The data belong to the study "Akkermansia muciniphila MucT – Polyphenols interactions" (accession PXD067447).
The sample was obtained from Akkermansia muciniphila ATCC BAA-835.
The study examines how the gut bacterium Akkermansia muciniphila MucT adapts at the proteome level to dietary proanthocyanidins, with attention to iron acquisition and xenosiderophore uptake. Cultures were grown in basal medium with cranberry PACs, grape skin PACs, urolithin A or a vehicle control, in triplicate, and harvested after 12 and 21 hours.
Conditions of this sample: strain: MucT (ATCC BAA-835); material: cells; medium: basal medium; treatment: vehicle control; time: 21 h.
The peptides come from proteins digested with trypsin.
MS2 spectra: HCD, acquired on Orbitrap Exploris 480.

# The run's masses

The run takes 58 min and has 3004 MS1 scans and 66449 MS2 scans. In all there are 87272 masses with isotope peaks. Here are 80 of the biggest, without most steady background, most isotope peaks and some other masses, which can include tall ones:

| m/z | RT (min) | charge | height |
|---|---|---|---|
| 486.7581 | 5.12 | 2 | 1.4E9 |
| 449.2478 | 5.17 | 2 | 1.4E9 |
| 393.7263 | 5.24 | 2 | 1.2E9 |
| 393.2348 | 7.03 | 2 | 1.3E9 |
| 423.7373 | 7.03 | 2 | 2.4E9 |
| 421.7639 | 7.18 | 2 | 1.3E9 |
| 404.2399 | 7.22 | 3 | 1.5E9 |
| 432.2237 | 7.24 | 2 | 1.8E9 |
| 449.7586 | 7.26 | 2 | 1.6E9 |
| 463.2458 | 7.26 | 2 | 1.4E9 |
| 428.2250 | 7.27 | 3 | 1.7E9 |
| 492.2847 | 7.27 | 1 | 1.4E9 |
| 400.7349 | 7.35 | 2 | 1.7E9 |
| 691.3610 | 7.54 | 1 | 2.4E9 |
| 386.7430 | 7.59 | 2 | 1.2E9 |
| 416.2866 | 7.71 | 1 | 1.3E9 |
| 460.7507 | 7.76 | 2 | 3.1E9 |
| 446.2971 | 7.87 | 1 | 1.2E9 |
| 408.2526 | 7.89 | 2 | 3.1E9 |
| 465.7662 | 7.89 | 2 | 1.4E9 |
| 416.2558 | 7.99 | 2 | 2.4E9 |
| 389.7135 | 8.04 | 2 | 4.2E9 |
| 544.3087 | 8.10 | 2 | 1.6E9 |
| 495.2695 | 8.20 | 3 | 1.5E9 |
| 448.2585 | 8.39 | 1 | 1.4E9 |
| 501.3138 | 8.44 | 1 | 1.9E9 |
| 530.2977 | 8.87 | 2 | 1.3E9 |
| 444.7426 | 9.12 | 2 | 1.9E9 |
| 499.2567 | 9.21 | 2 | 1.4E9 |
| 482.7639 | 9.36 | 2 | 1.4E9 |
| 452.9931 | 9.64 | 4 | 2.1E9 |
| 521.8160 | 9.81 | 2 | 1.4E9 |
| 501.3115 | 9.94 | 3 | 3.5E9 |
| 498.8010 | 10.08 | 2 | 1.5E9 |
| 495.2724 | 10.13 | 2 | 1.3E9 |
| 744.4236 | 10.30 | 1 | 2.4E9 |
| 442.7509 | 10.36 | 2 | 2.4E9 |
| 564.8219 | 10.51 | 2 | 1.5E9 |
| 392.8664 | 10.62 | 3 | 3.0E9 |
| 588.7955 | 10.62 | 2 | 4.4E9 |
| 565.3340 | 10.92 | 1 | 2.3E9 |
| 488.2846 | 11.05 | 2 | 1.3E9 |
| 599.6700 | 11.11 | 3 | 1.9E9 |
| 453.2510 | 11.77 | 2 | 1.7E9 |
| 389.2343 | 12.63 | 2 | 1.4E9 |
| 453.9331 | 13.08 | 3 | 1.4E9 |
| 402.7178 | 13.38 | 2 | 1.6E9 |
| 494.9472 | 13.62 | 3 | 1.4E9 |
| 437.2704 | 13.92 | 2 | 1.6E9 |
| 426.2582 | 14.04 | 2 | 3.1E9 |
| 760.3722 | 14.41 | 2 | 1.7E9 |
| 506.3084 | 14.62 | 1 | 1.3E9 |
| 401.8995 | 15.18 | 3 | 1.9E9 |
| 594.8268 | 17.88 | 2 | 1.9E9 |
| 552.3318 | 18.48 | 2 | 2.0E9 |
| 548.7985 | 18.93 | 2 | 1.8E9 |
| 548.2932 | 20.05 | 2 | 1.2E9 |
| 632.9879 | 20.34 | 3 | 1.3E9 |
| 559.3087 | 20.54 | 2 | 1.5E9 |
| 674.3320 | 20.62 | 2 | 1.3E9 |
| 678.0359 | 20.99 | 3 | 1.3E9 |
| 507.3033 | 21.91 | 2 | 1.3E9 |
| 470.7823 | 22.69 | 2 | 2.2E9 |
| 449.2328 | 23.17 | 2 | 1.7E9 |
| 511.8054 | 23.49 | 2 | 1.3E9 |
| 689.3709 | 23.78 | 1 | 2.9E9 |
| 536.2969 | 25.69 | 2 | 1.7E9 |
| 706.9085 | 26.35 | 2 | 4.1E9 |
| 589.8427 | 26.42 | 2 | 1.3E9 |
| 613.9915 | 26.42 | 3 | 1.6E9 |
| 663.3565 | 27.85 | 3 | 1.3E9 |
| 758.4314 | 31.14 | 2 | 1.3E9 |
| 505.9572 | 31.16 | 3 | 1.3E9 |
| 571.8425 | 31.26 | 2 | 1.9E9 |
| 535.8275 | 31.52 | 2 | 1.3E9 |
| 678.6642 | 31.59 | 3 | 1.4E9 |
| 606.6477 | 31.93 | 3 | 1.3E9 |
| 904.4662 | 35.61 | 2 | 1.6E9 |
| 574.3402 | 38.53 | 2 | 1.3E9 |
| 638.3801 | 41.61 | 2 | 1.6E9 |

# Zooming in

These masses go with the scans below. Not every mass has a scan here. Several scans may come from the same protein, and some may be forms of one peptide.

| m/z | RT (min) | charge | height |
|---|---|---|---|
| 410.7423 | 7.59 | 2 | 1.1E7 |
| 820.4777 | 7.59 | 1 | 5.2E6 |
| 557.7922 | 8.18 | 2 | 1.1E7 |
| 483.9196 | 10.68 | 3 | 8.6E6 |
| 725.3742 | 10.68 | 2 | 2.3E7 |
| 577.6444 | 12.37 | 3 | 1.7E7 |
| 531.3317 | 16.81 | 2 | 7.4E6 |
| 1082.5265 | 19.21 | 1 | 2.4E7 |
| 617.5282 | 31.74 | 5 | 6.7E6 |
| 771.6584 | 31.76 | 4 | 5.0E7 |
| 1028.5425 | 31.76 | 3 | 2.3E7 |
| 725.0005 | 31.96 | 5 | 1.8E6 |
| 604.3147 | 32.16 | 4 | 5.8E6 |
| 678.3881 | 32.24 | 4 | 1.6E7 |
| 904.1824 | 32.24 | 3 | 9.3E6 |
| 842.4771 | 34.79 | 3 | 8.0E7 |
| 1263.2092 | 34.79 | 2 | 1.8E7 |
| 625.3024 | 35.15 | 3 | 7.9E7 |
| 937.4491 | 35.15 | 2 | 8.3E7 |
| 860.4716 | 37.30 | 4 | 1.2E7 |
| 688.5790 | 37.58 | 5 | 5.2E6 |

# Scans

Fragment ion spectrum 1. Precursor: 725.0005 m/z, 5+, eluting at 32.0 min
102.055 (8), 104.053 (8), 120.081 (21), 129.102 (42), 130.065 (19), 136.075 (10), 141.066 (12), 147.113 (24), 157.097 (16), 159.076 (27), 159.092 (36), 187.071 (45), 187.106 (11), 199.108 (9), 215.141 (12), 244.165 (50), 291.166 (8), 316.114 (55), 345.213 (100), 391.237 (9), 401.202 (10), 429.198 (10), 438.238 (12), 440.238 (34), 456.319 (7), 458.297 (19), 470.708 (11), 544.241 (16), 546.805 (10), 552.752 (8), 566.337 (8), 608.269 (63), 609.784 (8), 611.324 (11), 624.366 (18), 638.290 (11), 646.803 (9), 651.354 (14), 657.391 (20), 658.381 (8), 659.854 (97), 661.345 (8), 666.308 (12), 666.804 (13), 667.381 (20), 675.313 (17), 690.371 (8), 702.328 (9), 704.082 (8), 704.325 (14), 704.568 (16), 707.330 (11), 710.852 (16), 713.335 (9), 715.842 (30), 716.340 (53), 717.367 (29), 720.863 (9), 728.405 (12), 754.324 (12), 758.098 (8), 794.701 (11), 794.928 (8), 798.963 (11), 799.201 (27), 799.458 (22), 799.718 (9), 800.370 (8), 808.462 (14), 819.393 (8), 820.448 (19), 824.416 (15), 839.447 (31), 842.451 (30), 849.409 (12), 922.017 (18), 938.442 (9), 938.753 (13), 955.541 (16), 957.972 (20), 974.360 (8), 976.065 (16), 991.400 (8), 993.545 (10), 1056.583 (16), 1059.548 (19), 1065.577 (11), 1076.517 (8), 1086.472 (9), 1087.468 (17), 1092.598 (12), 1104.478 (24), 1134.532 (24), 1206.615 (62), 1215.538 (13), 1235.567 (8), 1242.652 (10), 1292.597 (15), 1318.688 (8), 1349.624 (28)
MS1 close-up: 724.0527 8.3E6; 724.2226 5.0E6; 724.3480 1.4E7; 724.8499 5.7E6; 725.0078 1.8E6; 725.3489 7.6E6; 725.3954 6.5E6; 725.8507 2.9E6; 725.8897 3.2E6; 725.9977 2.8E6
Proposed peptide: GEEIPAGEKGKITSTLTLKNPTLWTLNAPHLYK
Confidence: high
From: Glycoside hydrolase family 2 sugar binding (Amuc_0290, B2UMS6)
Explained peaks: imm E = 102.06, y1-H2O = 129.10, imm Y = 136.08, y1 = 147.11, a2 = 159.08, imm W = 159.09, b2 = 187.07, b3 = 316.11, a4 = 401.20, b4 = 429.20, y6 = 728.41, y7 = 842.45, y8 = 955.54, y9 = 1056.58, y10 = 1242.65

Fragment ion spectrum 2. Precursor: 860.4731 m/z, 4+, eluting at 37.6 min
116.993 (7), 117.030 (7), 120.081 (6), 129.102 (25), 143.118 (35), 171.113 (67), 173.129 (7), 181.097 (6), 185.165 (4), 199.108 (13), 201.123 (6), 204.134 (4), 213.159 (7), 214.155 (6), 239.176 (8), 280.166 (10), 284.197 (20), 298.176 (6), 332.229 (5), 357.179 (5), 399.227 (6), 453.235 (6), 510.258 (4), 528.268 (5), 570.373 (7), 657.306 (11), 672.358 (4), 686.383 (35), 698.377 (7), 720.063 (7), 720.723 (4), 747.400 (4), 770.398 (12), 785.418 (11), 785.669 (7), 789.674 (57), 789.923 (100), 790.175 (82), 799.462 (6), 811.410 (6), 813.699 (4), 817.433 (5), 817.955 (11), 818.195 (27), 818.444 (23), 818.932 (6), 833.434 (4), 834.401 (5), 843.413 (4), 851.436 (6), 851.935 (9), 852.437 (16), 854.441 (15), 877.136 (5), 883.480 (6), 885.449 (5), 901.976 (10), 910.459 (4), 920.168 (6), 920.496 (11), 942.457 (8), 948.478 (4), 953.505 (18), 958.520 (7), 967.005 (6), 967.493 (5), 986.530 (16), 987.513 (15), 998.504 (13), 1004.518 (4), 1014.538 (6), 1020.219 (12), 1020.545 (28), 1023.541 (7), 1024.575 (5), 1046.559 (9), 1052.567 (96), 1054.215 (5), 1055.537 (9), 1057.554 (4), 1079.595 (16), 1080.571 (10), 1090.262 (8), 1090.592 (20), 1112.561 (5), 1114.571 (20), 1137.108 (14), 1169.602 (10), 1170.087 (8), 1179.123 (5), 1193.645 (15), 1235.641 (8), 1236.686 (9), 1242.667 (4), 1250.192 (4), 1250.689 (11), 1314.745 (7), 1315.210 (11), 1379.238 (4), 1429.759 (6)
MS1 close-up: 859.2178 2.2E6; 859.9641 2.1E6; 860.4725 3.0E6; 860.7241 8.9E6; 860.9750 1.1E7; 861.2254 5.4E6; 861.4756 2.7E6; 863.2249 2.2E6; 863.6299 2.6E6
Proposed peptide: AVIPTVTEEILDGGKIVASTTTKGEEIPAGEKGK
Confidence: very high
From: Glycoside hydrolase family 2 sugar binding (Amuc_0290, B2UMS6)
Explained peaks: y1-H2O = 129.10, a2 = 143.12, b2 = 171.11, y2 = 204.13, PTV-H2O internal = 280.17, b3 = 284.20, PTV internal = 298.18, y3 = 332.23, PTVT internal = 399.23, PTVTE internal = 528.27, PTVTEE internal = 657.31, y13^2 = 672.36, y7 = 686.38, y22^3 = 720.06, y31^4 = 789.67, y31^4 isotope = 789.92, y31^4 2nd isotope = 790.18, y8 = 799.46, y17^2 = 852.44, y18^2 = 901.98, y28^3 = 953.51, y19^2 = 958.52, y29^3 = 986.53, y30^3 = 1020.22, y30^3 isotope = 1020.55, y31^3 = 1052.57, y10 = 1057.55, y22^2 = 1079.60, y32^3 = 1090.26, b22-NH3^2 = 1090.59, y11 = 1114.57, y23^2 = 1137.11, y24^2 = 1193.65, y12 = 1242.67, y25^2 = 1250.19, y25^2 isotope = 1250.69, y27^2 = 1379.24, y28^2 = 1429.76

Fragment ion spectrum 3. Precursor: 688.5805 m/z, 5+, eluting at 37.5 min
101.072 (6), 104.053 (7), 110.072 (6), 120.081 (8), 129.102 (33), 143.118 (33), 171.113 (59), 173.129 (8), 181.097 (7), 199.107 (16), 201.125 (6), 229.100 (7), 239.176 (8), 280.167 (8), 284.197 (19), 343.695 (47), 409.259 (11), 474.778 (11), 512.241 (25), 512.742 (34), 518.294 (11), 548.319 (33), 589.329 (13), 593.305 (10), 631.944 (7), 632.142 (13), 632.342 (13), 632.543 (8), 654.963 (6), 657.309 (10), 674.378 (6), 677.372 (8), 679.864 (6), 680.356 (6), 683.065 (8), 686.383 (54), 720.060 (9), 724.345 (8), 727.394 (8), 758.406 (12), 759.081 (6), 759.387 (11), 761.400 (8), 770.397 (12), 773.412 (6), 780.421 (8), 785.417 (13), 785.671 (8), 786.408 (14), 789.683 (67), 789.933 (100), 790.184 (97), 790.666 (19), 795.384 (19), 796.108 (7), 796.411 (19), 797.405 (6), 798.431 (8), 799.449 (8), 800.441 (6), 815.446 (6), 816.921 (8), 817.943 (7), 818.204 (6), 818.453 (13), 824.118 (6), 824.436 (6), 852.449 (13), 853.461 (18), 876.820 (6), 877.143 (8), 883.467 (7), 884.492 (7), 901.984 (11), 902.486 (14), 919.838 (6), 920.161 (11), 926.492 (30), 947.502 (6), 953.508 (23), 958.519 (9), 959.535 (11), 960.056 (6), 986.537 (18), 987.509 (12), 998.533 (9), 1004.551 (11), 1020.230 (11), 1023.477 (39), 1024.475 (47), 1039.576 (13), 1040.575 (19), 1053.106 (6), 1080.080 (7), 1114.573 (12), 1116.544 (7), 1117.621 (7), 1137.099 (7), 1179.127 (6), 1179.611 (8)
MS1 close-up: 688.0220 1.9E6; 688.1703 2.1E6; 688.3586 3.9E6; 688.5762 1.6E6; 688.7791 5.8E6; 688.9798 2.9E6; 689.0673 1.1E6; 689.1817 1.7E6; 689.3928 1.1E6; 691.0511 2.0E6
Same neutral mass as scan 2, in a different charge state and at about the same time. Recurring here: scan 2's y17^2, y18^2, y19^2, y22^3, y23^2, y28^3, y29^3 and y30^3.
Proposed peptide: AVIPTVTEEILDGGKIVASTTTKGEEIPAGEKGK
Confidence: very high
From: Glycoside hydrolase family 2 sugar binding (Amuc_0290, B2UMS6)
Explained peaks: y1-H2O = 129.10, a2 = 143.12, b2 = 171.11, b3 = 284.20, y7^2 = 343.70, y5 = 518.29, y6 = 589.33, y31^5 = 631.94, y31^5 isotope = 632.14, y31^5 2nd isotope = 632.34, y31^5 3rd isotope = 632.54, PTVTEE internal = 657.31, y7 = 686.38, y22^3 = 720.06, y23^3 = 758.41, y15^2 = 773.41, y24^3 = 796.11, y16^2 = 816.92, y17^2 = 852.45, y26^3 = 876.82, y18^2 = 901.98, y18^2 isotope = 902.49, y27^3 = 919.84, y28^3 = 953.51, y19^2 = 958.52, y29^3 = 986.54, y30^3 = 1020.23, b21-H2O^2 = 1039.58, y11 = 1114.57, y23^2 = 1137.10
Further peaks fit a co-eluting peptide: AKVVEAEAQIPMAMAEAFR, 3+, precursor 688.02. Ions: y5 = 593.31, y6 = 724.35, y7 = 795.38, b8 = 798.43, b9 = 926.49, y9 = 1023.48

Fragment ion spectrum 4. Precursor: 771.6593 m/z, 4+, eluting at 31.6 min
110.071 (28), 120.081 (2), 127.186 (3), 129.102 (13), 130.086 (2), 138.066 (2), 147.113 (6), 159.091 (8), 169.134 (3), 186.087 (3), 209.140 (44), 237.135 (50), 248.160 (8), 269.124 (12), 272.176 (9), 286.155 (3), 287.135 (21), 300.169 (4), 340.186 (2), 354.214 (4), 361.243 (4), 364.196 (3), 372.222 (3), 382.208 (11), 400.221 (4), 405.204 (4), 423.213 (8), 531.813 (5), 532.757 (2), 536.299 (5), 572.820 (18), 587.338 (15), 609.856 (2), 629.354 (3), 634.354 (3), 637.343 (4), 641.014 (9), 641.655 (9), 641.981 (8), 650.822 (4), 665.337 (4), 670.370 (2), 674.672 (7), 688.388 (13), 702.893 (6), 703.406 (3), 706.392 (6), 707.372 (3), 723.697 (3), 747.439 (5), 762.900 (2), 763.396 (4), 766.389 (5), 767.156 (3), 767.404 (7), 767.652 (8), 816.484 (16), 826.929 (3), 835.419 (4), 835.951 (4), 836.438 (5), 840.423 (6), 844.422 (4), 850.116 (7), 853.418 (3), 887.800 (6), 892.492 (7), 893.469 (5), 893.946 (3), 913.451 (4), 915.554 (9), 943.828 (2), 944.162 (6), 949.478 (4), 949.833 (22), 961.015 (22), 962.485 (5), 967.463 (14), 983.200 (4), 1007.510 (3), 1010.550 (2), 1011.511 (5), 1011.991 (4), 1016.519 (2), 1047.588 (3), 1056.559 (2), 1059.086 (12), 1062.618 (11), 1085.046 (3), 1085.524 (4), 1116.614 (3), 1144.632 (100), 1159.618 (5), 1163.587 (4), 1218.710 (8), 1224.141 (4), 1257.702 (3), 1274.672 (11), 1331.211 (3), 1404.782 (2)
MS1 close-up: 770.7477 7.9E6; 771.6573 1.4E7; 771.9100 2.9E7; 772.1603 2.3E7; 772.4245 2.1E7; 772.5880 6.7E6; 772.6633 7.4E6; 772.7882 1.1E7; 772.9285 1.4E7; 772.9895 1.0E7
Proposed peptide: HVWLTESNPVHIEHWGVFVKTPEITK
Confidence: very high
From: Glycoside hydrolase family 2 sugar binding (Amuc_0290, B2UMS6)
Explained peaks: imm H = 110.07, imm F = 120.08, y1-H2O = 129.10, y1-NH3 = 130.09, y1 = 147.11, imm W = 159.09, a2 = 209.14, b2 = 237.14, y2 = 248.16, WL-CO internal = 272.18, VW internal = 286.16, WL internal = 300.17, PEI internal = 340.19, y3 = 361.24, b3-H2O = 405.20, b3 = 423.21, y9^2 = 531.81, b9^2 = 532.76, b4 = 536.30, y5 = 587.34, y11^2 = 609.86, b5 = 637.34, y16^3 = 641.01, b16^3 = 641.66, b11^2 = 650.82, y6-H2O = 670.37, b17^3 = 674.67, y6 = 688.39, y12^2 = 702.89, y18^3 = 706.39, b12^2 = 707.37, b18^3 = 723.70, y13-NH3^2 = 762.90, y13-NH3^2 isotope = 763.40, b6 = 766.39, prec-H2O^4 = 767.16, prec-NH3^4 = 767.40, prec-NH3^4 isotope = 767.65, y7 = 816.48, y14-H2O^2 = 826.93, b7-H2O = 835.42, y14^2 = 835.95, b14^2 = 840.42, y22^3 = 850.12, b7 = 853.42, y23^3 = 887.80, y15^2 = 892.49, y8 = 915.55, y24^3 = 949.83, y16^2 = 961.02, b8 = 967.46, y17^2 = 1010.55, b17^2 = 1011.51, y18^2 = 1059.09, y9 = 1062.62, b18^2 = 1085.05, y20^2 = 1159.62, b10 = 1163.59, y11 = 1218.71, y21^2 = 1224.14, y22^2 = 1274.67, y23^2 = 1331.21, y12 = 1404.78

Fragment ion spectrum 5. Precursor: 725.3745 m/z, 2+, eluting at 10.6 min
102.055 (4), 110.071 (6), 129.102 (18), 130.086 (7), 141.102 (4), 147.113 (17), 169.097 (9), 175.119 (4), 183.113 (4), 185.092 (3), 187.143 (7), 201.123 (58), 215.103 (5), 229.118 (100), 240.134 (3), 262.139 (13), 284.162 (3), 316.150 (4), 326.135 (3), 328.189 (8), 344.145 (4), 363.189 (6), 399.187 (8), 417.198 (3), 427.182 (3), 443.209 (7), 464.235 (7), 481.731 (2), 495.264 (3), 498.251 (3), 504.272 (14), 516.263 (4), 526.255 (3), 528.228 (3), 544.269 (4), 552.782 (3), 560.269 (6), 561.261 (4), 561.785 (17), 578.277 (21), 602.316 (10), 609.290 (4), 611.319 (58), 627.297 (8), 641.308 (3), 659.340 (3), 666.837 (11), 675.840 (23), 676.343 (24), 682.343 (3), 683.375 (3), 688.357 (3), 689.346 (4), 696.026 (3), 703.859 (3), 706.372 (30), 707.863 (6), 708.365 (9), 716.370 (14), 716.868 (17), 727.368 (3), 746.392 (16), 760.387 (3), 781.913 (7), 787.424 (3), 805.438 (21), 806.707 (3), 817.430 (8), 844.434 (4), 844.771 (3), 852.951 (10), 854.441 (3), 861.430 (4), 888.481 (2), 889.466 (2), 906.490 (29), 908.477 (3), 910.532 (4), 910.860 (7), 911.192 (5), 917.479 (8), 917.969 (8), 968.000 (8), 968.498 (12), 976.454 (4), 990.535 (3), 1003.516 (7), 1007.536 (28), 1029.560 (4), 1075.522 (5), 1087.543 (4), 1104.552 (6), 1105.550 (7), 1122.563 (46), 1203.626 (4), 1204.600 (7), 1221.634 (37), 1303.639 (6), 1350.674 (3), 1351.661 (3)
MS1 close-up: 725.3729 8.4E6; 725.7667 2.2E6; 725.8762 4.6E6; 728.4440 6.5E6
Proposed peptide: VEVDTTVKNTTDK
Confidence: very high
From: Glycoside hydrolase family 2 sugar binding (Amuc_0290, B2UMS6)
Explained peaks: imm E = 102.06, y1-H2O = 129.10, y1-NH3 = 130.09, y1 = 147.11, a2 = 201.12, VD internal = 215.10, b2 = 229.12, y2 = 262.14, VDT internal = 316.15, EVD-H2O internal = 326.14, b3 = 328.19, EVD internal = 344.15, y3 = 363.19, VDTT internal = 417.20, b4 = 443.21, y4 = 464.24, y9-H2O^2 = 495.26, y9^2 = 504.27, b5-H2O = 526.26, y10-H2O^2 = 552.78, y5-H2O = 560.27, y10^2 = 561.79, y5 = 578.28, y11-H2O^2 = 602.32, y11^2 = 611.32, b6-H2O = 627.30, y12-H2O^2 = 666.84, y12^2 = 675.84, y12^2 isotope = 676.34, y6-H2O = 688.36, y6-NH3 = 689.35, y6 = 706.37, prec-H2O^2 = 716.37, prec-NH3^2 = 716.87, y7-H2O = 787.42, y7 = 805.44, y8-H2O = 888.48, y8-NH3 = 889.47, y8 = 906.49, b9-H2O = 968.50, y9 = 1007.54, y10-H2O = 1104.55, y10-H2O isotope = 1105.55, y10 = 1122.56, y11-H2O = 1203.63, y11-NH3 = 1204.60, y11 = 1221.63, b12 = 1303.64, y12 = 1350.67

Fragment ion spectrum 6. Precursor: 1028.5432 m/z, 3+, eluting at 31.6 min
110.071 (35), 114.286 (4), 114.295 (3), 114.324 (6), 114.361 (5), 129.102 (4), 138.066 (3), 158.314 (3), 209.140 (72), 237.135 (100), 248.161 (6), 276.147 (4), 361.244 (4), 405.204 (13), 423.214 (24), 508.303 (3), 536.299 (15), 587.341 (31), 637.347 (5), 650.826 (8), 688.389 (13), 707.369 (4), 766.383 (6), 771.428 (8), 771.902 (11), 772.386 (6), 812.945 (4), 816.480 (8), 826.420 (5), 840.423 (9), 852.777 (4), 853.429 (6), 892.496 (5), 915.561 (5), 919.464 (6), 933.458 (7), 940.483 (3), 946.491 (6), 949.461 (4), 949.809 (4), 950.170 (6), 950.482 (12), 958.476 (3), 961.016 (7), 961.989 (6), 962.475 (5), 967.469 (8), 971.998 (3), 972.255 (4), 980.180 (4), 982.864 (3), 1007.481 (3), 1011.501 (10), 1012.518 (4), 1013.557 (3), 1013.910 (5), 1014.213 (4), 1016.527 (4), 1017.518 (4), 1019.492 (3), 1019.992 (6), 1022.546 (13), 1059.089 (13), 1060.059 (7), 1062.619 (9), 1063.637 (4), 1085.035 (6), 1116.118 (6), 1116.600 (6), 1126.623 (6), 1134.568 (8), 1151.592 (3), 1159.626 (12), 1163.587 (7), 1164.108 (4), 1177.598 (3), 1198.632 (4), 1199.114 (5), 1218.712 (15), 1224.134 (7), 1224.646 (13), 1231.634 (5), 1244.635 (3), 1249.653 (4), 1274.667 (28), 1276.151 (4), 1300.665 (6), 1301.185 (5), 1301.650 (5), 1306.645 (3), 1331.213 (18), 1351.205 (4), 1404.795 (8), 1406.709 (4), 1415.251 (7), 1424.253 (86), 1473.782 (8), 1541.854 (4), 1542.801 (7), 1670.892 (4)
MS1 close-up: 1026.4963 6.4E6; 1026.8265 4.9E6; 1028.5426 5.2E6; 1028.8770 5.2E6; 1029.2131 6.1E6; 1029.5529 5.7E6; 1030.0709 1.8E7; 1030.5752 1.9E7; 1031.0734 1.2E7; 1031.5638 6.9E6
The same neutral mass as scan 4, at another charge and at about the same time. Recurring here: that scan's y12, y15^2, y16^2, y18^2, y20^2, y21^2, y22^2 and y23^2.
Proposed peptide: HVWLTESNPVHIEHWGVFVKTPEITK
Confidence: very high
From: Glycoside hydrolase family 2 sugar binding (Amuc_0290, B2UMS6)
Explained peaks: imm H = 110.07, y1-H2O = 129.10, a2 = 209.14, b2 = 237.14, y2 = 248.16, y3 = 361.24, b3-H2O = 405.20, b3 = 423.21, a4 = 508.30, b4 = 536.30, y5 = 587.34, b5 = 637.35, b11^2 = 650.83, y6 = 688.39, b12^2 = 707.37, b6 = 766.38, y13^2 = 771.43, b13^2 = 771.90, y7 = 816.48, b14^2 = 840.42, b7 = 853.43, y15^2 = 892.50, y8 = 915.56, b15^2 = 933.46, b8-H2O = 949.46, y16^2 = 961.02, b8 = 967.47, b17^2 = 1011.50, prec-H2O^3 = 1022.55, y18^2 = 1059.09, y9 = 1062.62, b18^2 = 1085.04, y19^2 = 1116.12, b19^2 = 1134.57, y20^2 = 1159.63, b10 = 1163.59, b20^2 = 1198.63, y11 = 1218.71, y21^2 = 1224.13, y21^2 isotope = 1224.65, y22^2 = 1274.67, b11 = 1300.67, y23^2 = 1331.21, y12 = 1404.80, y24-H2O^2 = 1415.25, y24^2 = 1424.25, y25^2 = 1473.78, y13 = 1541.85, y14 = 1670.89

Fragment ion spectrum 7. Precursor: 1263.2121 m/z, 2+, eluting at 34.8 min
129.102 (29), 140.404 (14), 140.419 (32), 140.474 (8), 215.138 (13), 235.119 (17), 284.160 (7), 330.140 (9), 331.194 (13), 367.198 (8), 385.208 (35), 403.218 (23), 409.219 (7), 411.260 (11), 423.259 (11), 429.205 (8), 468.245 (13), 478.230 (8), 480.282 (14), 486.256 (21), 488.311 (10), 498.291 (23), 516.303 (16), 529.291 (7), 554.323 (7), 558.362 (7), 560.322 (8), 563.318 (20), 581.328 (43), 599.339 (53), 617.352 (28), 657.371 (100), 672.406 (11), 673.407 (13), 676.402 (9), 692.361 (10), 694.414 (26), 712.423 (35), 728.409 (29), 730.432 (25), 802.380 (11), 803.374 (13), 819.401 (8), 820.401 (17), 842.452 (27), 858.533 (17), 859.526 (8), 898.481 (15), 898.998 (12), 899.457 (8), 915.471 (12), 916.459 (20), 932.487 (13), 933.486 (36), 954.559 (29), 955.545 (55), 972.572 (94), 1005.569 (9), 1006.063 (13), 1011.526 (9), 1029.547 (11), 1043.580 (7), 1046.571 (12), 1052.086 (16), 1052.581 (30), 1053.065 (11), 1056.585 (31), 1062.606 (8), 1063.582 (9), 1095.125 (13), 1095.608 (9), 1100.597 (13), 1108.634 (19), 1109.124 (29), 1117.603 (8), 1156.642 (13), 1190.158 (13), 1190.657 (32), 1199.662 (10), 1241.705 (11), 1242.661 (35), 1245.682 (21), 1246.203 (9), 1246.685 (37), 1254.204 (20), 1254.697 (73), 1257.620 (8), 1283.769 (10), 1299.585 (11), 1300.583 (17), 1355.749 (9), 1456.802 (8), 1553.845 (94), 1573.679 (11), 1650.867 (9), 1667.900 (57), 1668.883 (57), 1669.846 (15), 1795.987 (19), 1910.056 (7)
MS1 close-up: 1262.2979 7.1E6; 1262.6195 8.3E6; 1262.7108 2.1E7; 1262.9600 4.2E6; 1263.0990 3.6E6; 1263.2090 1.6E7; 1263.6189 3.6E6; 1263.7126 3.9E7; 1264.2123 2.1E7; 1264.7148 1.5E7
Compared with scan 1, the neutral mass is about 1095.56 Da lighter. Shared peaks include that scan's y6, y7, y8, y9 and y10.
Proposed peptide: ITSTLTLKNPTLWTLNAPHLYK
Confidence: very high
From: Glycoside hydrolase family 2 sugar binding (Amuc_0290, B2UMS6)
Explained peaks: y1-H2O = 129.10, b2 = 215.14, PH internal = 235.12, b3-H2O = 284.16, b4-H2O = 385.21, b4 = 403.22, y3 = 423.26, a5 = 488.31, b5-H2O = 498.29, b5 = 516.30, y4 = 560.32, b6-H2O = 599.34, b6 = 617.35, y5 = 657.37, b7-H2O = 712.42, y6 = 728.41, b7 = 730.43, y7 = 842.45, b8 = 858.53, b9-H2O = 954.56, y8 = 955.55, b9 = 972.57, y17^2 = 1005.57, y17^2 isotope = 1006.06, b19-NH3^2 = 1043.58, b19^2 = 1052.09, b19^2 isotope = 1052.58, y9 = 1056.59, b20^2 = 1108.63, b21^2 = 1190.16, b21^2 isotope = 1190.66, y10 = 1242.66, prec-H2O^2 = 1254.20, prec-NH3^2 = 1254.70, b12 = 1283.77, y11 = 1355.75, y12 = 1456.80, y13 = 1553.85, y14-NH3 = 1650.87, y14 = 1667.90, y15 = 1795.99

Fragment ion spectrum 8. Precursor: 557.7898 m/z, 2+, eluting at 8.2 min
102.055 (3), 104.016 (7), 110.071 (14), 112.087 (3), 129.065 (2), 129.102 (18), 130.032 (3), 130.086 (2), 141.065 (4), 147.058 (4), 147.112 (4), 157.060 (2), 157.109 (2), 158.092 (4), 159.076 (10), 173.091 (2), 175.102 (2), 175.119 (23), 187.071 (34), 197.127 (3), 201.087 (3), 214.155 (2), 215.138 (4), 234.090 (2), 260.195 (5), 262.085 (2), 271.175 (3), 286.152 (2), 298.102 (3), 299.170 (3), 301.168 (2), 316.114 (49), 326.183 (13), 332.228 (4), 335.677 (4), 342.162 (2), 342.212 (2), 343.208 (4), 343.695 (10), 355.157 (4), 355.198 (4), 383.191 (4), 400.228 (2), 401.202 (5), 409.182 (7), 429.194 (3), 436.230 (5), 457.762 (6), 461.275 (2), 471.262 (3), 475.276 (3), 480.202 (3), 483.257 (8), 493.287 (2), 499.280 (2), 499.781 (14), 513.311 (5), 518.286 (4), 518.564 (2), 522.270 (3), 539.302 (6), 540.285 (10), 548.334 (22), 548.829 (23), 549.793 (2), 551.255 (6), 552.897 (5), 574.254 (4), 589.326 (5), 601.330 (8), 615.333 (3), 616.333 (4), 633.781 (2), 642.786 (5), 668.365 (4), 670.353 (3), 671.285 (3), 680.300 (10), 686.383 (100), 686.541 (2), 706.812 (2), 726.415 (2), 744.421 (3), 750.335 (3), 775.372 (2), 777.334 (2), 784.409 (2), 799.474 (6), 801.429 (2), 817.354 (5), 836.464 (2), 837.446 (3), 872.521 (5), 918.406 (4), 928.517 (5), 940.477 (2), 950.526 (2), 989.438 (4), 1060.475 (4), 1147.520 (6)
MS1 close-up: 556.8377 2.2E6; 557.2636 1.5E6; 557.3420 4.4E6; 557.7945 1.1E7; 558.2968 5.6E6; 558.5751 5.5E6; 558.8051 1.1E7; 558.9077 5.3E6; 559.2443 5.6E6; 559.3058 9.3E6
Against scan 2, the neutral mass is about 2324.30 Da lighter. Recurring here: scan 2's y3, y7 and y8.
Proposed peptide: GEEIPAGEKGK
Confidence: very high
From: Glycoside hydrolase family 2 sugar binding (Amuc_0290, B2UMS6)
Explained peaks: imm E = 102.06, y1-H2O = 129.10, y1-NH3 = 130.09, y1 = 147.11, a2 = 159.08, b2 = 187.07, b3-H2O = 298.10, b3 = 316.11, y3 = 332.23, y7^2 = 343.70, a4 = 401.20, b4 = 429.19, y4 = 461.28, PAGEK internal = 483.26, y5 = 518.29, y6 = 589.33, y7-H2O = 668.37, y7 = 686.38, y8 = 799.47, y9 = 928.52

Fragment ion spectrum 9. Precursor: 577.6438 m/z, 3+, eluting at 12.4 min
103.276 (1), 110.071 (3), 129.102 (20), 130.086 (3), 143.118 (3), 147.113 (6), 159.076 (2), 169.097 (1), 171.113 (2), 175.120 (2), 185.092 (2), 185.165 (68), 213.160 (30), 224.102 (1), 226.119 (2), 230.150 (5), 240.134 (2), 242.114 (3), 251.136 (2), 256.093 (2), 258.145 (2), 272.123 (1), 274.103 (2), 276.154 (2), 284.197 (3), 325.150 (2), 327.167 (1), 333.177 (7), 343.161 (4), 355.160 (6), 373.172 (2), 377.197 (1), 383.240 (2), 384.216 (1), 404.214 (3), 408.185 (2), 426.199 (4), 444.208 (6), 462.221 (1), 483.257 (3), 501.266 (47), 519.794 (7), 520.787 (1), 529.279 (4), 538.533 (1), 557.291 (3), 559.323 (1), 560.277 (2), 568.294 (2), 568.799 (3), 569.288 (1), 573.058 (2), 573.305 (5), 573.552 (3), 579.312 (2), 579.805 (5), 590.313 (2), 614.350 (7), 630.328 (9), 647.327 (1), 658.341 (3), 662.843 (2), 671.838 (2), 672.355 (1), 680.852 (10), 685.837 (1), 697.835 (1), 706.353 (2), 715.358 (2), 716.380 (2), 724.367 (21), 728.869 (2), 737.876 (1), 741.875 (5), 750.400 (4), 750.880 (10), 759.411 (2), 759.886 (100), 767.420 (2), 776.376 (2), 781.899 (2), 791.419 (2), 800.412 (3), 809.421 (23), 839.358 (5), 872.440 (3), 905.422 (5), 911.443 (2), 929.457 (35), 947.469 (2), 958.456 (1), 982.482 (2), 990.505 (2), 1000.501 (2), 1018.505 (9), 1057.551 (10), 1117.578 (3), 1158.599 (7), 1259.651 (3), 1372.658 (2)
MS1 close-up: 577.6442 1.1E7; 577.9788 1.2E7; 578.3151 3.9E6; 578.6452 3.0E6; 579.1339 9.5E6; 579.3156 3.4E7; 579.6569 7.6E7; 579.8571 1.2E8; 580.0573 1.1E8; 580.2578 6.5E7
Proposed peptide: IVASTTTKGEEIPAGEK
Confidence: very high
From: Glycoside hydrolase family 2 sugar binding (Amuc_0290, B2UMS6)
Explained peaks: y1-H2O = 129.10, y1-NH3 = 130.09, VA-CO internal = 143.12, y1 = 147.11, AS internal = 159.08, PA internal = 169.10, VA internal = 171.11, a2 = 185.17, b2 = 213.16, PAG internal = 226.12, TK internal = 230.15, y5^2 = 251.14, y2-H2O = 258.15, y2 = 276.15, b3 = 284.20, y3 = 333.18, PAGE internal = 355.16, y4 = 404.21, KGEE internal = 444.21, y5-H2O = 483.26, y5 = 501.27, y10^2 = 529.28, y11^2 = 579.81, y6 = 614.35, y12^2 = 630.33, y13^2 = 680.85, y14-H2O^2 = 715.36, y14^2 = 724.37, y15-H2O^2 = 750.88, y15^2 = 759.89, y16-H2O^2 = 800.41, y16^2 = 809.42, y8 = 872.44, y9-H2O = 911.44, y9 = 929.46, y10 = 1057.55, b11 = 1117.58, y11 = 1158.60, y12 = 1259.65

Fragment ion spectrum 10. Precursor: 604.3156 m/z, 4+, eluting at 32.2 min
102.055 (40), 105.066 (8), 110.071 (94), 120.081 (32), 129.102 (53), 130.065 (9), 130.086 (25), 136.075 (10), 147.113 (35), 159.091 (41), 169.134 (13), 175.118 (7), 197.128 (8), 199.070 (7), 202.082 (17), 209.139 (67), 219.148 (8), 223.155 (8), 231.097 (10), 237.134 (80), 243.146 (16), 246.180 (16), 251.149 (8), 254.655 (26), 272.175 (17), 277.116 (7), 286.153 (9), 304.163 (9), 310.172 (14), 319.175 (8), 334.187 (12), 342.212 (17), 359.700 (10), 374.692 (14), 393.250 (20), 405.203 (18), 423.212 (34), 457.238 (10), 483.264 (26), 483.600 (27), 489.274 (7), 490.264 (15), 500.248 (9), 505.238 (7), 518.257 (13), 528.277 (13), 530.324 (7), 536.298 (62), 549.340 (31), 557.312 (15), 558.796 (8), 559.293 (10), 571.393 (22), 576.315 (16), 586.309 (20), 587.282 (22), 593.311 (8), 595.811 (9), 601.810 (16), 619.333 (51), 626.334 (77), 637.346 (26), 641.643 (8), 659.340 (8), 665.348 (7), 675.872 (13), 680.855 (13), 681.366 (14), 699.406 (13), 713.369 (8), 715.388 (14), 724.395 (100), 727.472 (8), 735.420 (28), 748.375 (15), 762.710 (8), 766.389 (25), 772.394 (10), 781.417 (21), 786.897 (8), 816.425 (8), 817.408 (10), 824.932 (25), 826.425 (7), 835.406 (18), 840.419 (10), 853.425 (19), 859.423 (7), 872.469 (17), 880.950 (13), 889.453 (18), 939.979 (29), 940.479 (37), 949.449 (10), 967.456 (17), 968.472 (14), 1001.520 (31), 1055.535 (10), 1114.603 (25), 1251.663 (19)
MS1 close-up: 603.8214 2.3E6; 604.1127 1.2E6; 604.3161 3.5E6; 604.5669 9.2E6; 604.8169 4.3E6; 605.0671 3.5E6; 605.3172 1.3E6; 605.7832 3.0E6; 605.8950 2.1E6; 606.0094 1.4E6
Against scan 6, the neutral mass is about 669.37 Da lighter. Shared peaks include that scan's b2, b3, b4, b5, b6, b7, b8 and b14^2. Moved by the same mass: scan 6's y8 to 246.18 (y2 here), y9 to 393.25 (y3 here), y11 to 549.34 (y5 here), y12 to 735.42 (y6 here), y13 to 872.47 (y7 here).
Proposed peptide: HVWLTESNPVHIEHWGVFVK
Confidence: very high
From: Glycoside hydrolase family 2 sugar binding (Amuc_0290, B2UMS6)
Explained peaks: imm E = 102.06, imm H = 110.07, imm F = 120.08, y1-H2O = 129.10, y1-NH3 = 130.09, y1 = 147.11, imm W = 159.09, y3^2 = 197.13, SN internal = 202.08, a2 = 209.14, HI-CO internal = 223.16, TE internal = 231.10, b2 = 237.13, y2 = 246.18, HI internal = 251.15, VW internal = 286.15, GVF internal = 304.16, b5-H2O^2 = 310.17, b5^2 = 319.18, PVH internal = 334.19, y6-NH3^2 = 359.70, b6-H2O^2 = 374.69, y3 = 393.25, b3-H2O = 405.20, b3 = 423.21, y12^3 = 483.26, y12^3 isotope = 483.60, b4 = 536.30, y5 = 549.34, PVHIE internal = 576.32, y15^3 = 593.31, b5-H2O = 619.33, y10^2 = 626.33, b5 = 637.35, b16^3 = 641.64, y11^2 = 675.87, PVHIEH internal = 713.37, y12-H2O^2 = 715.39, y12^2 = 724.40, y6 = 735.42, b6-H2O = 748.38, b6 = 766.39, y13^2 = 781.42, y14-NH3^2 = 816.43, y14^2 = 824.93, b7-H2O = 835.41, b14^2 = 840.42, b7 = 853.43, y7 = 872.47, y15-NH3^2 = 880.95, y15^2 = 889.45, y16^2 = 939.98, y16^2 isotope = 940.48, b8-H2O = 949.45, b8 = 967.46, y8 = 1001.52, y9 = 1114.60, y10 = 1251.66

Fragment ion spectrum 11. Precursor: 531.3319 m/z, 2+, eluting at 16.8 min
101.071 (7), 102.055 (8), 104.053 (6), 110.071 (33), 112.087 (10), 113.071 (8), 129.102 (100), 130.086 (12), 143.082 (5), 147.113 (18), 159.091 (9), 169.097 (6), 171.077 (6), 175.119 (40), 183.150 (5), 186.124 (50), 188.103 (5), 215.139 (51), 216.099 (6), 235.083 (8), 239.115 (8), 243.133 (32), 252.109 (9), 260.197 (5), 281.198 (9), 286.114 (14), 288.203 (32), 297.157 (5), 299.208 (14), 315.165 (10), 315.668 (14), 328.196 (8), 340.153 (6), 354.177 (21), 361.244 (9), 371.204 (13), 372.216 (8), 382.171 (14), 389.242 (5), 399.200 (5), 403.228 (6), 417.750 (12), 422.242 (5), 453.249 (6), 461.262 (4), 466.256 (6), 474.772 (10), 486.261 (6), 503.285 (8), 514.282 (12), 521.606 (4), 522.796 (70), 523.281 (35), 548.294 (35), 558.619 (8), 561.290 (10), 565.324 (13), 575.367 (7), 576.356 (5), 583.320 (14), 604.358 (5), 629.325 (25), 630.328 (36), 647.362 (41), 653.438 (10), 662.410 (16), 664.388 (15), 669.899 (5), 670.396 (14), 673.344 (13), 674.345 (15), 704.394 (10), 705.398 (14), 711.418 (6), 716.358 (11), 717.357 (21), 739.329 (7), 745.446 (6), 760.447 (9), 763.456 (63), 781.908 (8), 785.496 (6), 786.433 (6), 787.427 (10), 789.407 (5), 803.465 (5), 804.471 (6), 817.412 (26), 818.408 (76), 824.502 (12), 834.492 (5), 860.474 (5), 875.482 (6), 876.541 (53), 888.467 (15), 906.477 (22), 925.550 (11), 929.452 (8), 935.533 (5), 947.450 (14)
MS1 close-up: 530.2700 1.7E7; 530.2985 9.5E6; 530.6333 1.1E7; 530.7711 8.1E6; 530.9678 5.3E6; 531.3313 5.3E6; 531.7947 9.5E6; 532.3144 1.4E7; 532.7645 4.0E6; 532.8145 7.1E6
Proposed peptide: GKITSTLTLK
Confidence: very high
From: Glycoside hydrolase family 2 sugar binding (Amuc_0290, B2UMS6)
Explained peaks: y1-H2O = 129.10, y1-NH3 = 130.09, y1 = 147.11, b2-NH3 = 169.10, b2 = 186.12, y2 = 260.20, b3-H2O = 281.20, b3 = 299.21, y3 = 361.24, y6 = 662.41, y7-H2O = 745.45, y7 = 763.46, y8 = 876.54
Further peaks fit a co-eluting peptide: GGNGLVSFRR, 2+, precursor 531.79. Ions: y1 = 175.12, b4 = 286.11, b5 = 399.20, y4 = 565.32, y5 = 664.39, y7 = 834.49, b9 = 888.47

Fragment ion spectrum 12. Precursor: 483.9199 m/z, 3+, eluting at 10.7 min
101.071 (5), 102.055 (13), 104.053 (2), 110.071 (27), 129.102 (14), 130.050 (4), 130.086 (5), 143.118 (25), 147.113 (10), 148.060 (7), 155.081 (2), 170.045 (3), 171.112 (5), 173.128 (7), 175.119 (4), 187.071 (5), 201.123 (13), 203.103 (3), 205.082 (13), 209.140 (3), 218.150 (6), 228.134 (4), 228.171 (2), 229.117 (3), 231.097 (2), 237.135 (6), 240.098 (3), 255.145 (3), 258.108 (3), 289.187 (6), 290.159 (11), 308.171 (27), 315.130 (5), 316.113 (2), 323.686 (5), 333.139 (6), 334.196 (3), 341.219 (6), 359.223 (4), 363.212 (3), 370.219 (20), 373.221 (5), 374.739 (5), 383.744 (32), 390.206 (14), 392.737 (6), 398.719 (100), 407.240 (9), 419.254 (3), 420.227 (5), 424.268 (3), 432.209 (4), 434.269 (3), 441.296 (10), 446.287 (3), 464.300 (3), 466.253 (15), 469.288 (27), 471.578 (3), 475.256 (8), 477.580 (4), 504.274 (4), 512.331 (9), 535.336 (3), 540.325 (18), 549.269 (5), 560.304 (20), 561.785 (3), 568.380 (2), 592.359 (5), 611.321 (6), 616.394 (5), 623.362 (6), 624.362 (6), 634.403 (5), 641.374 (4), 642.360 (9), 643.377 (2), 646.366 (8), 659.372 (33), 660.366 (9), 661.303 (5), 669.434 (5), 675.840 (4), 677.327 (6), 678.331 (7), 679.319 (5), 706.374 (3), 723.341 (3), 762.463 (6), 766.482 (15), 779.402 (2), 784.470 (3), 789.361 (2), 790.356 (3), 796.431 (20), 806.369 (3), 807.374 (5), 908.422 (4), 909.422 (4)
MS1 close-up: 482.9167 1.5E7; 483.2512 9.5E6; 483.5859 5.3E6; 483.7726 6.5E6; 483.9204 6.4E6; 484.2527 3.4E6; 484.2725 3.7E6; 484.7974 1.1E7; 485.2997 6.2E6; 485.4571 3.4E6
Same neutral mass as scan 5, at another charge and at about the same time. Recurring here: that scan's b2, y1, y6, y9^2, y10^2, y11^2 and y12^2.
Proposed peptide: VEVDTTVKNTTDK
Confidence: high
From: Glycoside hydrolase family 2 sugar binding (Amuc_0290, B2UMS6)
Explained peaks: imm E = 102.06, y1-H2O = 129.10, y1-NH3 = 130.09, y1 = 147.11, a2 = 201.12, b2 = 229.12, y9^2 = 504.27, y10^2 = 561.79, y11^2 = 611.32, y12^2 = 675.84, y6 = 706.37
Further peaks fit a co-eluting peptide: GIHVKVQGE, 2+, precursor 483.77. Ions: y1 = 148.06, b2 = 171.11, y2 = 205.08, b3 = 308.17, y3 = 333.14, b4 = 407.24, y4 = 432.21, b5 = 535.34, y5 = 560.30, b6 = 634.40, y6 = 659.37, b7 = 762.46, y7 = 796.43

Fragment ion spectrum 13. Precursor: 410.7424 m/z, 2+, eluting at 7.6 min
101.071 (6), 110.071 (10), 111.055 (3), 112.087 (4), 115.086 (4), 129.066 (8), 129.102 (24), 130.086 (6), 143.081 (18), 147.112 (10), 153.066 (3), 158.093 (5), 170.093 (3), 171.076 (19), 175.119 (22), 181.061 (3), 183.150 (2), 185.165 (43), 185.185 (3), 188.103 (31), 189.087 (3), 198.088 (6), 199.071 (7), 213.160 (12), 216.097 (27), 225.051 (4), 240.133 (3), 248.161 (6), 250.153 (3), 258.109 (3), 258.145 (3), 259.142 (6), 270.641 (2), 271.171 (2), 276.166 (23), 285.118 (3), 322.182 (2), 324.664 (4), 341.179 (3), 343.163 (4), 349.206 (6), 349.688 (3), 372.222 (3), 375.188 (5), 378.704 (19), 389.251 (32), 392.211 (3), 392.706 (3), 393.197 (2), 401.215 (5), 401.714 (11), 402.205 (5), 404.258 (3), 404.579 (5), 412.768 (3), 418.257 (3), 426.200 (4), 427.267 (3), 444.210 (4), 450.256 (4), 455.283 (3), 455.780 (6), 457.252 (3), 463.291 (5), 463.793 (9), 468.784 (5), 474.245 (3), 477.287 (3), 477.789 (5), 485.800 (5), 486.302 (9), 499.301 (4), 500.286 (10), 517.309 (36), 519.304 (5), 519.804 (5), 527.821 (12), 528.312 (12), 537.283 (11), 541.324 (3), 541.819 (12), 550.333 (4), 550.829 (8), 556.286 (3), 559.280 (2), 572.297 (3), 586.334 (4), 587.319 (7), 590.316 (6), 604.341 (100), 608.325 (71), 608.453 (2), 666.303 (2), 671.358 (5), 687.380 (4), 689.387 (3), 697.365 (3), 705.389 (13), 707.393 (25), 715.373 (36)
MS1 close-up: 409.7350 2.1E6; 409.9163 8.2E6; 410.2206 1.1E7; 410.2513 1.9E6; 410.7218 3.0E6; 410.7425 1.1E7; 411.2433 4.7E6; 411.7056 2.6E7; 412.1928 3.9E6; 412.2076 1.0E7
Relative to scan 9, this peptide measures about 910.44 Da lighter. Shared peaks include that scan's b2 and y1. Shifted by that mass: that scan's y11 to 248.16 (y2 here), y12 to 349.21 (y3 here).
Proposed peptide: IVASTTTK
Confidence: very high
From: Glycoside hydrolase family 2 sugar binding (Amuc_0290, B2UMS6)
Explained peaks: y1-H2O = 129.10, y1-NH3 = 130.09, y1 = 147.11, a2 = 185.17, b2 = 213.16, VAS-H2O internal = 240.13, y2 = 248.16, VAS internal = 258.15, y3 = 349.21, y4 = 450.26, y5 = 537.28, y6-H2O = 590.32, y6 = 608.33, y7-H2O = 689.39, y7 = 707.39

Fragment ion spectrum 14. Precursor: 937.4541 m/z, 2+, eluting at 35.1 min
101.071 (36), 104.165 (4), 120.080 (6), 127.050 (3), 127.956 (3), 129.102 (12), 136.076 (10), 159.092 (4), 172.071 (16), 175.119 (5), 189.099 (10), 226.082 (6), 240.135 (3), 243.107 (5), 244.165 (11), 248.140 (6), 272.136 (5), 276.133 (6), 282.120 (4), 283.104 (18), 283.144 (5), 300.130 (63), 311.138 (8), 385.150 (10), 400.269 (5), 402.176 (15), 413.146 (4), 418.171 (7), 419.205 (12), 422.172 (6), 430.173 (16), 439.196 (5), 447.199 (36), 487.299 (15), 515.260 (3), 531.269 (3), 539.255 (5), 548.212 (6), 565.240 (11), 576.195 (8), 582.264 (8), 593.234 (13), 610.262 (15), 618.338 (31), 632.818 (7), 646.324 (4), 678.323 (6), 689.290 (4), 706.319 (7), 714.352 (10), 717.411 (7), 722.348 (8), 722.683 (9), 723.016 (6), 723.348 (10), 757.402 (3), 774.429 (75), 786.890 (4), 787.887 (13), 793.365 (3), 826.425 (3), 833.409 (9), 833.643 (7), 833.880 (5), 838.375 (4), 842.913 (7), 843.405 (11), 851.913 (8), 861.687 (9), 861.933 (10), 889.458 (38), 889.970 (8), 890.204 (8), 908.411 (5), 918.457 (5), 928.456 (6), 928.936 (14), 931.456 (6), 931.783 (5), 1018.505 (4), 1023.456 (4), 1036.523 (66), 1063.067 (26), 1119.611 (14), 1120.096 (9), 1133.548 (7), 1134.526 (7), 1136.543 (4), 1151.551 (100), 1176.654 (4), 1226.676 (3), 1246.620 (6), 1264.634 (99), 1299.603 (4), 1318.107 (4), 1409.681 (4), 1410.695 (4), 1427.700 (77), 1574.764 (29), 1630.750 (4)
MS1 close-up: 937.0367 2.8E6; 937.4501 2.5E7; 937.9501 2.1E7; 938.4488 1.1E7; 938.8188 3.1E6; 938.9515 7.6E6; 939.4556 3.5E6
Proposed peptide: GNQFYLDFDGVMSRPK
Confidence: very high
From: Glycoside hydrolase family 2 sugar binding (Amuc_0290, B2UMS6)
Explained peaks: imm Q = 101.07, imm F = 120.08, y1-H2O = 129.10, imm Y = 136.08, b2 = 172.07, NQ internal = 243.11, y2 = 244.17, QF-CO internal = 248.14, a3 = 272.14, QF internal = 276.13, b3-H2O = 282.12, b3-NH3 = 283.10, FY-CO internal = 283.14, b3 = 300.13, FY internal = 311.14, y3 = 400.27, a4 = 419.21, b4-NH3 = 430.17, QFY internal = 439.20, b4 = 447.20, y4 = 487.30, a5 = 582.26, b5-NH3 = 593.23, b5 = 610.26, y5 = 618.34, y11^2 = 632.82, b6-NH3 = 706.32, y12^2 = 714.35, y6 = 717.41, b6 = 723.35, y7-NH3 = 757.40, y7 = 774.43, y13^2 = 787.89, b7 = 838.38, y14-H2O^2 = 842.91, y14-NH3^2 = 843.41, y14^2 = 851.91, y8 = 889.46, prec-NH3^2 = 928.94, y9-H2O = 1018.51, y9 = 1036.52, y10-H2O = 1133.55, y10-NH3 = 1134.53, y10 = 1151.55, y11-H2O = 1246.62, y11 = 1264.63, y12-H2O = 1409.68, y12-H2O isotope = 1410.70, y12 = 1427.70, y13 = 1574.76

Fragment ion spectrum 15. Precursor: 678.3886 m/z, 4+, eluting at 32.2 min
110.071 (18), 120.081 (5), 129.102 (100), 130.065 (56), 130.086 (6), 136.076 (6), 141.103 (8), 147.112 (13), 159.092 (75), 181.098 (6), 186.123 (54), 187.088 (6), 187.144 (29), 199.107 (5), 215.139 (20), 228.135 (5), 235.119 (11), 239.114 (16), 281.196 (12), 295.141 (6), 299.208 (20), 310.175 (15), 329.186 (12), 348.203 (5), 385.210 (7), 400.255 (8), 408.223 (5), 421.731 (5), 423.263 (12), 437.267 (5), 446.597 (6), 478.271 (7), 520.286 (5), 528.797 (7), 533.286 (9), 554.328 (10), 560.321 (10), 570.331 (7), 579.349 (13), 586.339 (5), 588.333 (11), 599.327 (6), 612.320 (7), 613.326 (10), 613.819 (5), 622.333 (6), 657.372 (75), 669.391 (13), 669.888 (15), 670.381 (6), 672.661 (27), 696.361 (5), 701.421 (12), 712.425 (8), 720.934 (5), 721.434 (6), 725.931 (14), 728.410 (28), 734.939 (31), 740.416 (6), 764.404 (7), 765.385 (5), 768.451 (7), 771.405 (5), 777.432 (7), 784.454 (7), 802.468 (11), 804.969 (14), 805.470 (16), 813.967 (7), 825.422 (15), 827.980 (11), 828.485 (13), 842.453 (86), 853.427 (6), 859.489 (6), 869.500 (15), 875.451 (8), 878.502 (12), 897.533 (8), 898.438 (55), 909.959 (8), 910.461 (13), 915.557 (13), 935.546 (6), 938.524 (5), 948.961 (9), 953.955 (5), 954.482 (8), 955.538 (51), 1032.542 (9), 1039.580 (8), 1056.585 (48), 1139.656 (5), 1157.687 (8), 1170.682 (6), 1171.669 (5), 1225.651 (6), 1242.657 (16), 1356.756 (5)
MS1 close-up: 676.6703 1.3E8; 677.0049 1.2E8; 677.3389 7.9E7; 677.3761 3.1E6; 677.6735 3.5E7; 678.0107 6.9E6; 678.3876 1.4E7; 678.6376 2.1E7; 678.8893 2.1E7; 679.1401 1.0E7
Compared with scan 7, the neutral mass is about 185.12 Da heavier. Recurring here: that scan's y3, y4, y5, y6, y7, y8, y9 and y10. Shifted by that mass: that scan's b2 to 400.26 (b4 here), b4 to 588.33 (b6 here), b5 to 701.42 (b7 here), b6 to 802.47 (b8 here), b7 to 915.56 (b9 here).
Proposed peptide: GKITSTLTLKNPTLWTLNAPHLYK
Confidence: very high
From: Glycoside hydrolase family 2 sugar binding (Amuc_0290, B2UMS6)
Explained peaks: imm H = 110.07, y1-H2O = 129.10, y1-NH3 = 130.09, imm Y = 136.08, b3-H2O^2 = 141.10, y1 = 147.11, imm W = 159.09, PT-H2O internal = 181.10, b2 = 186.12, IT-CO internal = 187.14, PT internal = 199.11, IT internal = 215.14, LN internal = 228.14, PH internal = 235.12, b3-H2O = 281.20, b3 = 299.21, y2 = 310.18, y5^2 = 329.19, PHL internal = 348.20, b4 = 400.26, y7^2 = 421.73, y3 = 423.26, y8^2 = 478.27, y9-NH3^2 = 520.29, y9^2 = 528.80, y4 = 560.32, b6-H2O = 570.33, b11^2 = 579.35, b6 = 588.33, y15^3 = 599.33, y10-NH3^2 = 613.33, y5 = 657.37, b13-H2O^2 = 669.39, b13-NH3^2 = 669.89, b7 = 701.42, b14-H2O^2 = 725.93, y6 = 728.41, b14^2 = 734.94, y13^2 = 777.43, b8-H2O = 784.45, b8 = 802.47, y7-NH3 = 825.42, b15^2 = 827.98, b15^2 isotope = 828.49, y7 = 842.45, b16-H2O^2 = 869.50, b16^2 = 878.50, b9-H2O = 897.53, b9 = 915.56, y8 = 955.54, y9 = 1056.59, b11 = 1157.69, y10-NH3 = 1225.65, y10 = 1242.66

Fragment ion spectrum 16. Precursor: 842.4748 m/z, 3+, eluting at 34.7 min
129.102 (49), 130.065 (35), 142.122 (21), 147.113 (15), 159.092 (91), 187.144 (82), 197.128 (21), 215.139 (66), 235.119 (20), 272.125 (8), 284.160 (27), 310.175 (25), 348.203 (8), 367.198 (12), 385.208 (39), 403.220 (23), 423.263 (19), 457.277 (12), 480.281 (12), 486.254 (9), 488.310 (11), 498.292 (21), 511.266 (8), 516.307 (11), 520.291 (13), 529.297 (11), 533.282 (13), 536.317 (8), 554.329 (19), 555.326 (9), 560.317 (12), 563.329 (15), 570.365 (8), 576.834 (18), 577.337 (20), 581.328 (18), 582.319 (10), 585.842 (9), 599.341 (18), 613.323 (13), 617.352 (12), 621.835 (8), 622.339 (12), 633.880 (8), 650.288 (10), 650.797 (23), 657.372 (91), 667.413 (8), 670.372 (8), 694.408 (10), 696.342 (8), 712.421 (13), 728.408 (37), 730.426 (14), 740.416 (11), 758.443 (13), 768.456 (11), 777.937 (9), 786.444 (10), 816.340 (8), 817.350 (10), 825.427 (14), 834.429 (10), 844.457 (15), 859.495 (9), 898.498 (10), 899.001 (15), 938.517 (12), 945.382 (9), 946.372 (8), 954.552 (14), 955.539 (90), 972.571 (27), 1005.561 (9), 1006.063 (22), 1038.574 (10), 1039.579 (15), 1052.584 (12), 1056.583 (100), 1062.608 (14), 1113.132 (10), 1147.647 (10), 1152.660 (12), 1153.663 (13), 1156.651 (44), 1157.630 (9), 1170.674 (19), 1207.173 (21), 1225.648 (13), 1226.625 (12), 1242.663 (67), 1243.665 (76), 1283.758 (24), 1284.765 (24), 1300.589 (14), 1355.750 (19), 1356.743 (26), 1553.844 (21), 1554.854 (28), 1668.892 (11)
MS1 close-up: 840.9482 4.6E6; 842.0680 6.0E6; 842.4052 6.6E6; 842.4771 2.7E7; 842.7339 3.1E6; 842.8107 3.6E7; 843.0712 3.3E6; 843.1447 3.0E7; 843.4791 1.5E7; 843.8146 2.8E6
Same neutral mass as scan 7, at another charge and at about the same time. Shared peaks include that scan's y5, y6, y8, y9, y10, y11, y13 and y17^2.
Proposed peptide: ITSTLTLKNPTLWTLNAPHLYK
Confidence: very high
From: Glycoside hydrolase family 2 sugar binding (Amuc_0290, B2UMS6)
Explained peaks: y1-H2O = 129.10, y1 = 147.11, imm W = 159.09, a2 = 187.14, b2-H2O = 197.13, b2 = 215.14, PH internal = 235.12, b3-H2O = 284.16, y2 = 310.18, PHL internal = 348.20, b4-H2O = 385.21, b4 = 403.22, y3 = 423.26, TLKN internal = 457.28, a5 = 488.31, b5-H2O = 498.29, PHLY internal = 511.27, b5 = 516.31, y4 = 560.32, b11-H2O^2 = 576.83, b11-H2O^2 isotope = 577.34, b11^2 = 585.84, b6-H2O = 599.34, y10-NH3^2 = 613.32, b6 = 617.35, y10^2 = 621.84, y5 = 657.37, b7-H2O = 712.42, y6 = 728.41, b7 = 730.43, y7-NH3 = 825.43, y15^2 = 898.50, y15^2 isotope = 899.00, y8-NH3 = 938.52, b9-H2O = 954.55, y8 = 955.54, b9 = 972.57, y17^2 = 1005.56, y17^2 isotope = 1006.06, y9-H2O = 1038.57, y9 = 1056.58, b11-H2O = 1152.66, b11-H2O isotope = 1153.66, b11 = 1170.67, y10-NH3 = 1225.65, y10 = 1242.66, y10 isotope = 1243.67, b12 = 1283.76, b12 isotope = 1284.77, y11 = 1355.75, y11 isotope = 1356.74, y13 = 1553.84, y13 isotope = 1554.85

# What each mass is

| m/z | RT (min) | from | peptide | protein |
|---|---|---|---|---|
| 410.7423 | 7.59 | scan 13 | IVASTTTK | Glycoside hydrolase family 2 sugar binding (B2UMS6) |
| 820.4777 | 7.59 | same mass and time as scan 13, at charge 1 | IVASTTTK | Glycoside hydrolase family 2 sugar binding (B2UMS6) |
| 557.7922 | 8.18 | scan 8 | GEEIPAGEKGK | Glycoside hydrolase family 2 sugar binding (B2UMS6) |
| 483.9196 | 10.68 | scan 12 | VEVDTTVKNTTDK | Glycoside hydrolase family 2 sugar binding (B2UMS6) |
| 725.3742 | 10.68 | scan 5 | VEVDTTVKNTTDK | Glycoside hydrolase family 2 sugar binding (B2UMS6) |
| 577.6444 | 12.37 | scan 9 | IVASTTTKGEEIPAGEK | Glycoside hydrolase family 2 sugar binding (B2UMS6) |
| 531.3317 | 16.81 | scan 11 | GKITSTLTLK | Glycoside hydrolase family 2 sugar binding (B2UMS6) |
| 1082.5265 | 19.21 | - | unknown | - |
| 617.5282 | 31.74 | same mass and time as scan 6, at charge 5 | HVWLTESNPVHIEHWGVFVKTPEITK | Glycoside hydrolase family 2 sugar binding (B2UMS6) |
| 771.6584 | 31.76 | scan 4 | HVWLTESNPVHIEHWGVFVKTPEITK | Glycoside hydrolase family 2 sugar binding (B2UMS6) |
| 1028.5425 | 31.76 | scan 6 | HVWLTESNPVHIEHWGVFVKTPEITK | Glycoside hydrolase family 2 sugar binding (B2UMS6) |
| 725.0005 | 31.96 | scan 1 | GEEIPAGEKGKITSTLTLKNPTLWTLNAPHLYK | Glycoside hydrolase family 2 sugar binding (B2UMS6) |
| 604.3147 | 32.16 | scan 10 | HVWLTESNPVHIEHWGVFVK | Glycoside hydrolase family 2 sugar binding (B2UMS6) |
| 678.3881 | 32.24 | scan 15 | GKITSTLTLKNPTLWTLNAPHLYK | Glycoside hydrolase family 2 sugar binding (B2UMS6) |
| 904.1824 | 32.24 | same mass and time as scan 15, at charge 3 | GKITSTLTLKNPTLWTLNAPHLYK | Glycoside hydrolase family 2 sugar binding (B2UMS6) |
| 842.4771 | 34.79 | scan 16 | ITSTLTLKNPTLWTLNAPHLYK | Glycoside hydrolase family 2 sugar binding (B2UMS6) |
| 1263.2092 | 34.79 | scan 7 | ITSTLTLKNPTLWTLNAPHLYK | Glycoside hydrolase family 2 sugar binding (B2UMS6) |
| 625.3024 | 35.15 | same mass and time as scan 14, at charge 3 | GNQFYLDFDGVMSRPK | Glycoside hydrolase family 2 sugar binding (B2UMS6) |
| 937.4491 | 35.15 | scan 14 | GNQFYLDFDGVMSRPK | Glycoside hydrolase family 2 sugar binding (B2UMS6) |
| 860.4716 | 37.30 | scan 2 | AVIPTVTEEILDGGKIVASTTTKGEEIPAGEKGK | Glycoside hydrolase family 2 sugar binding (B2UMS6) |
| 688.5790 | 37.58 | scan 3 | AVIPTVTEEILDGGKIVASTTTKGEEIPAGEKGK | Glycoside hydrolase family 2 sugar binding (B2UMS6) |

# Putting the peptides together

- Scans 1, 2, 3, 4, 5, 6, 7, 8, 9, 10, 11, 12, 13, 14, 15 and 16: 12 peptides of Glycoside hydrolase family 2 sugar binding (Amuc_0290, B2UMS6). These scans cover residues 257-272, 328-353 and 358-426 of its 986 residues.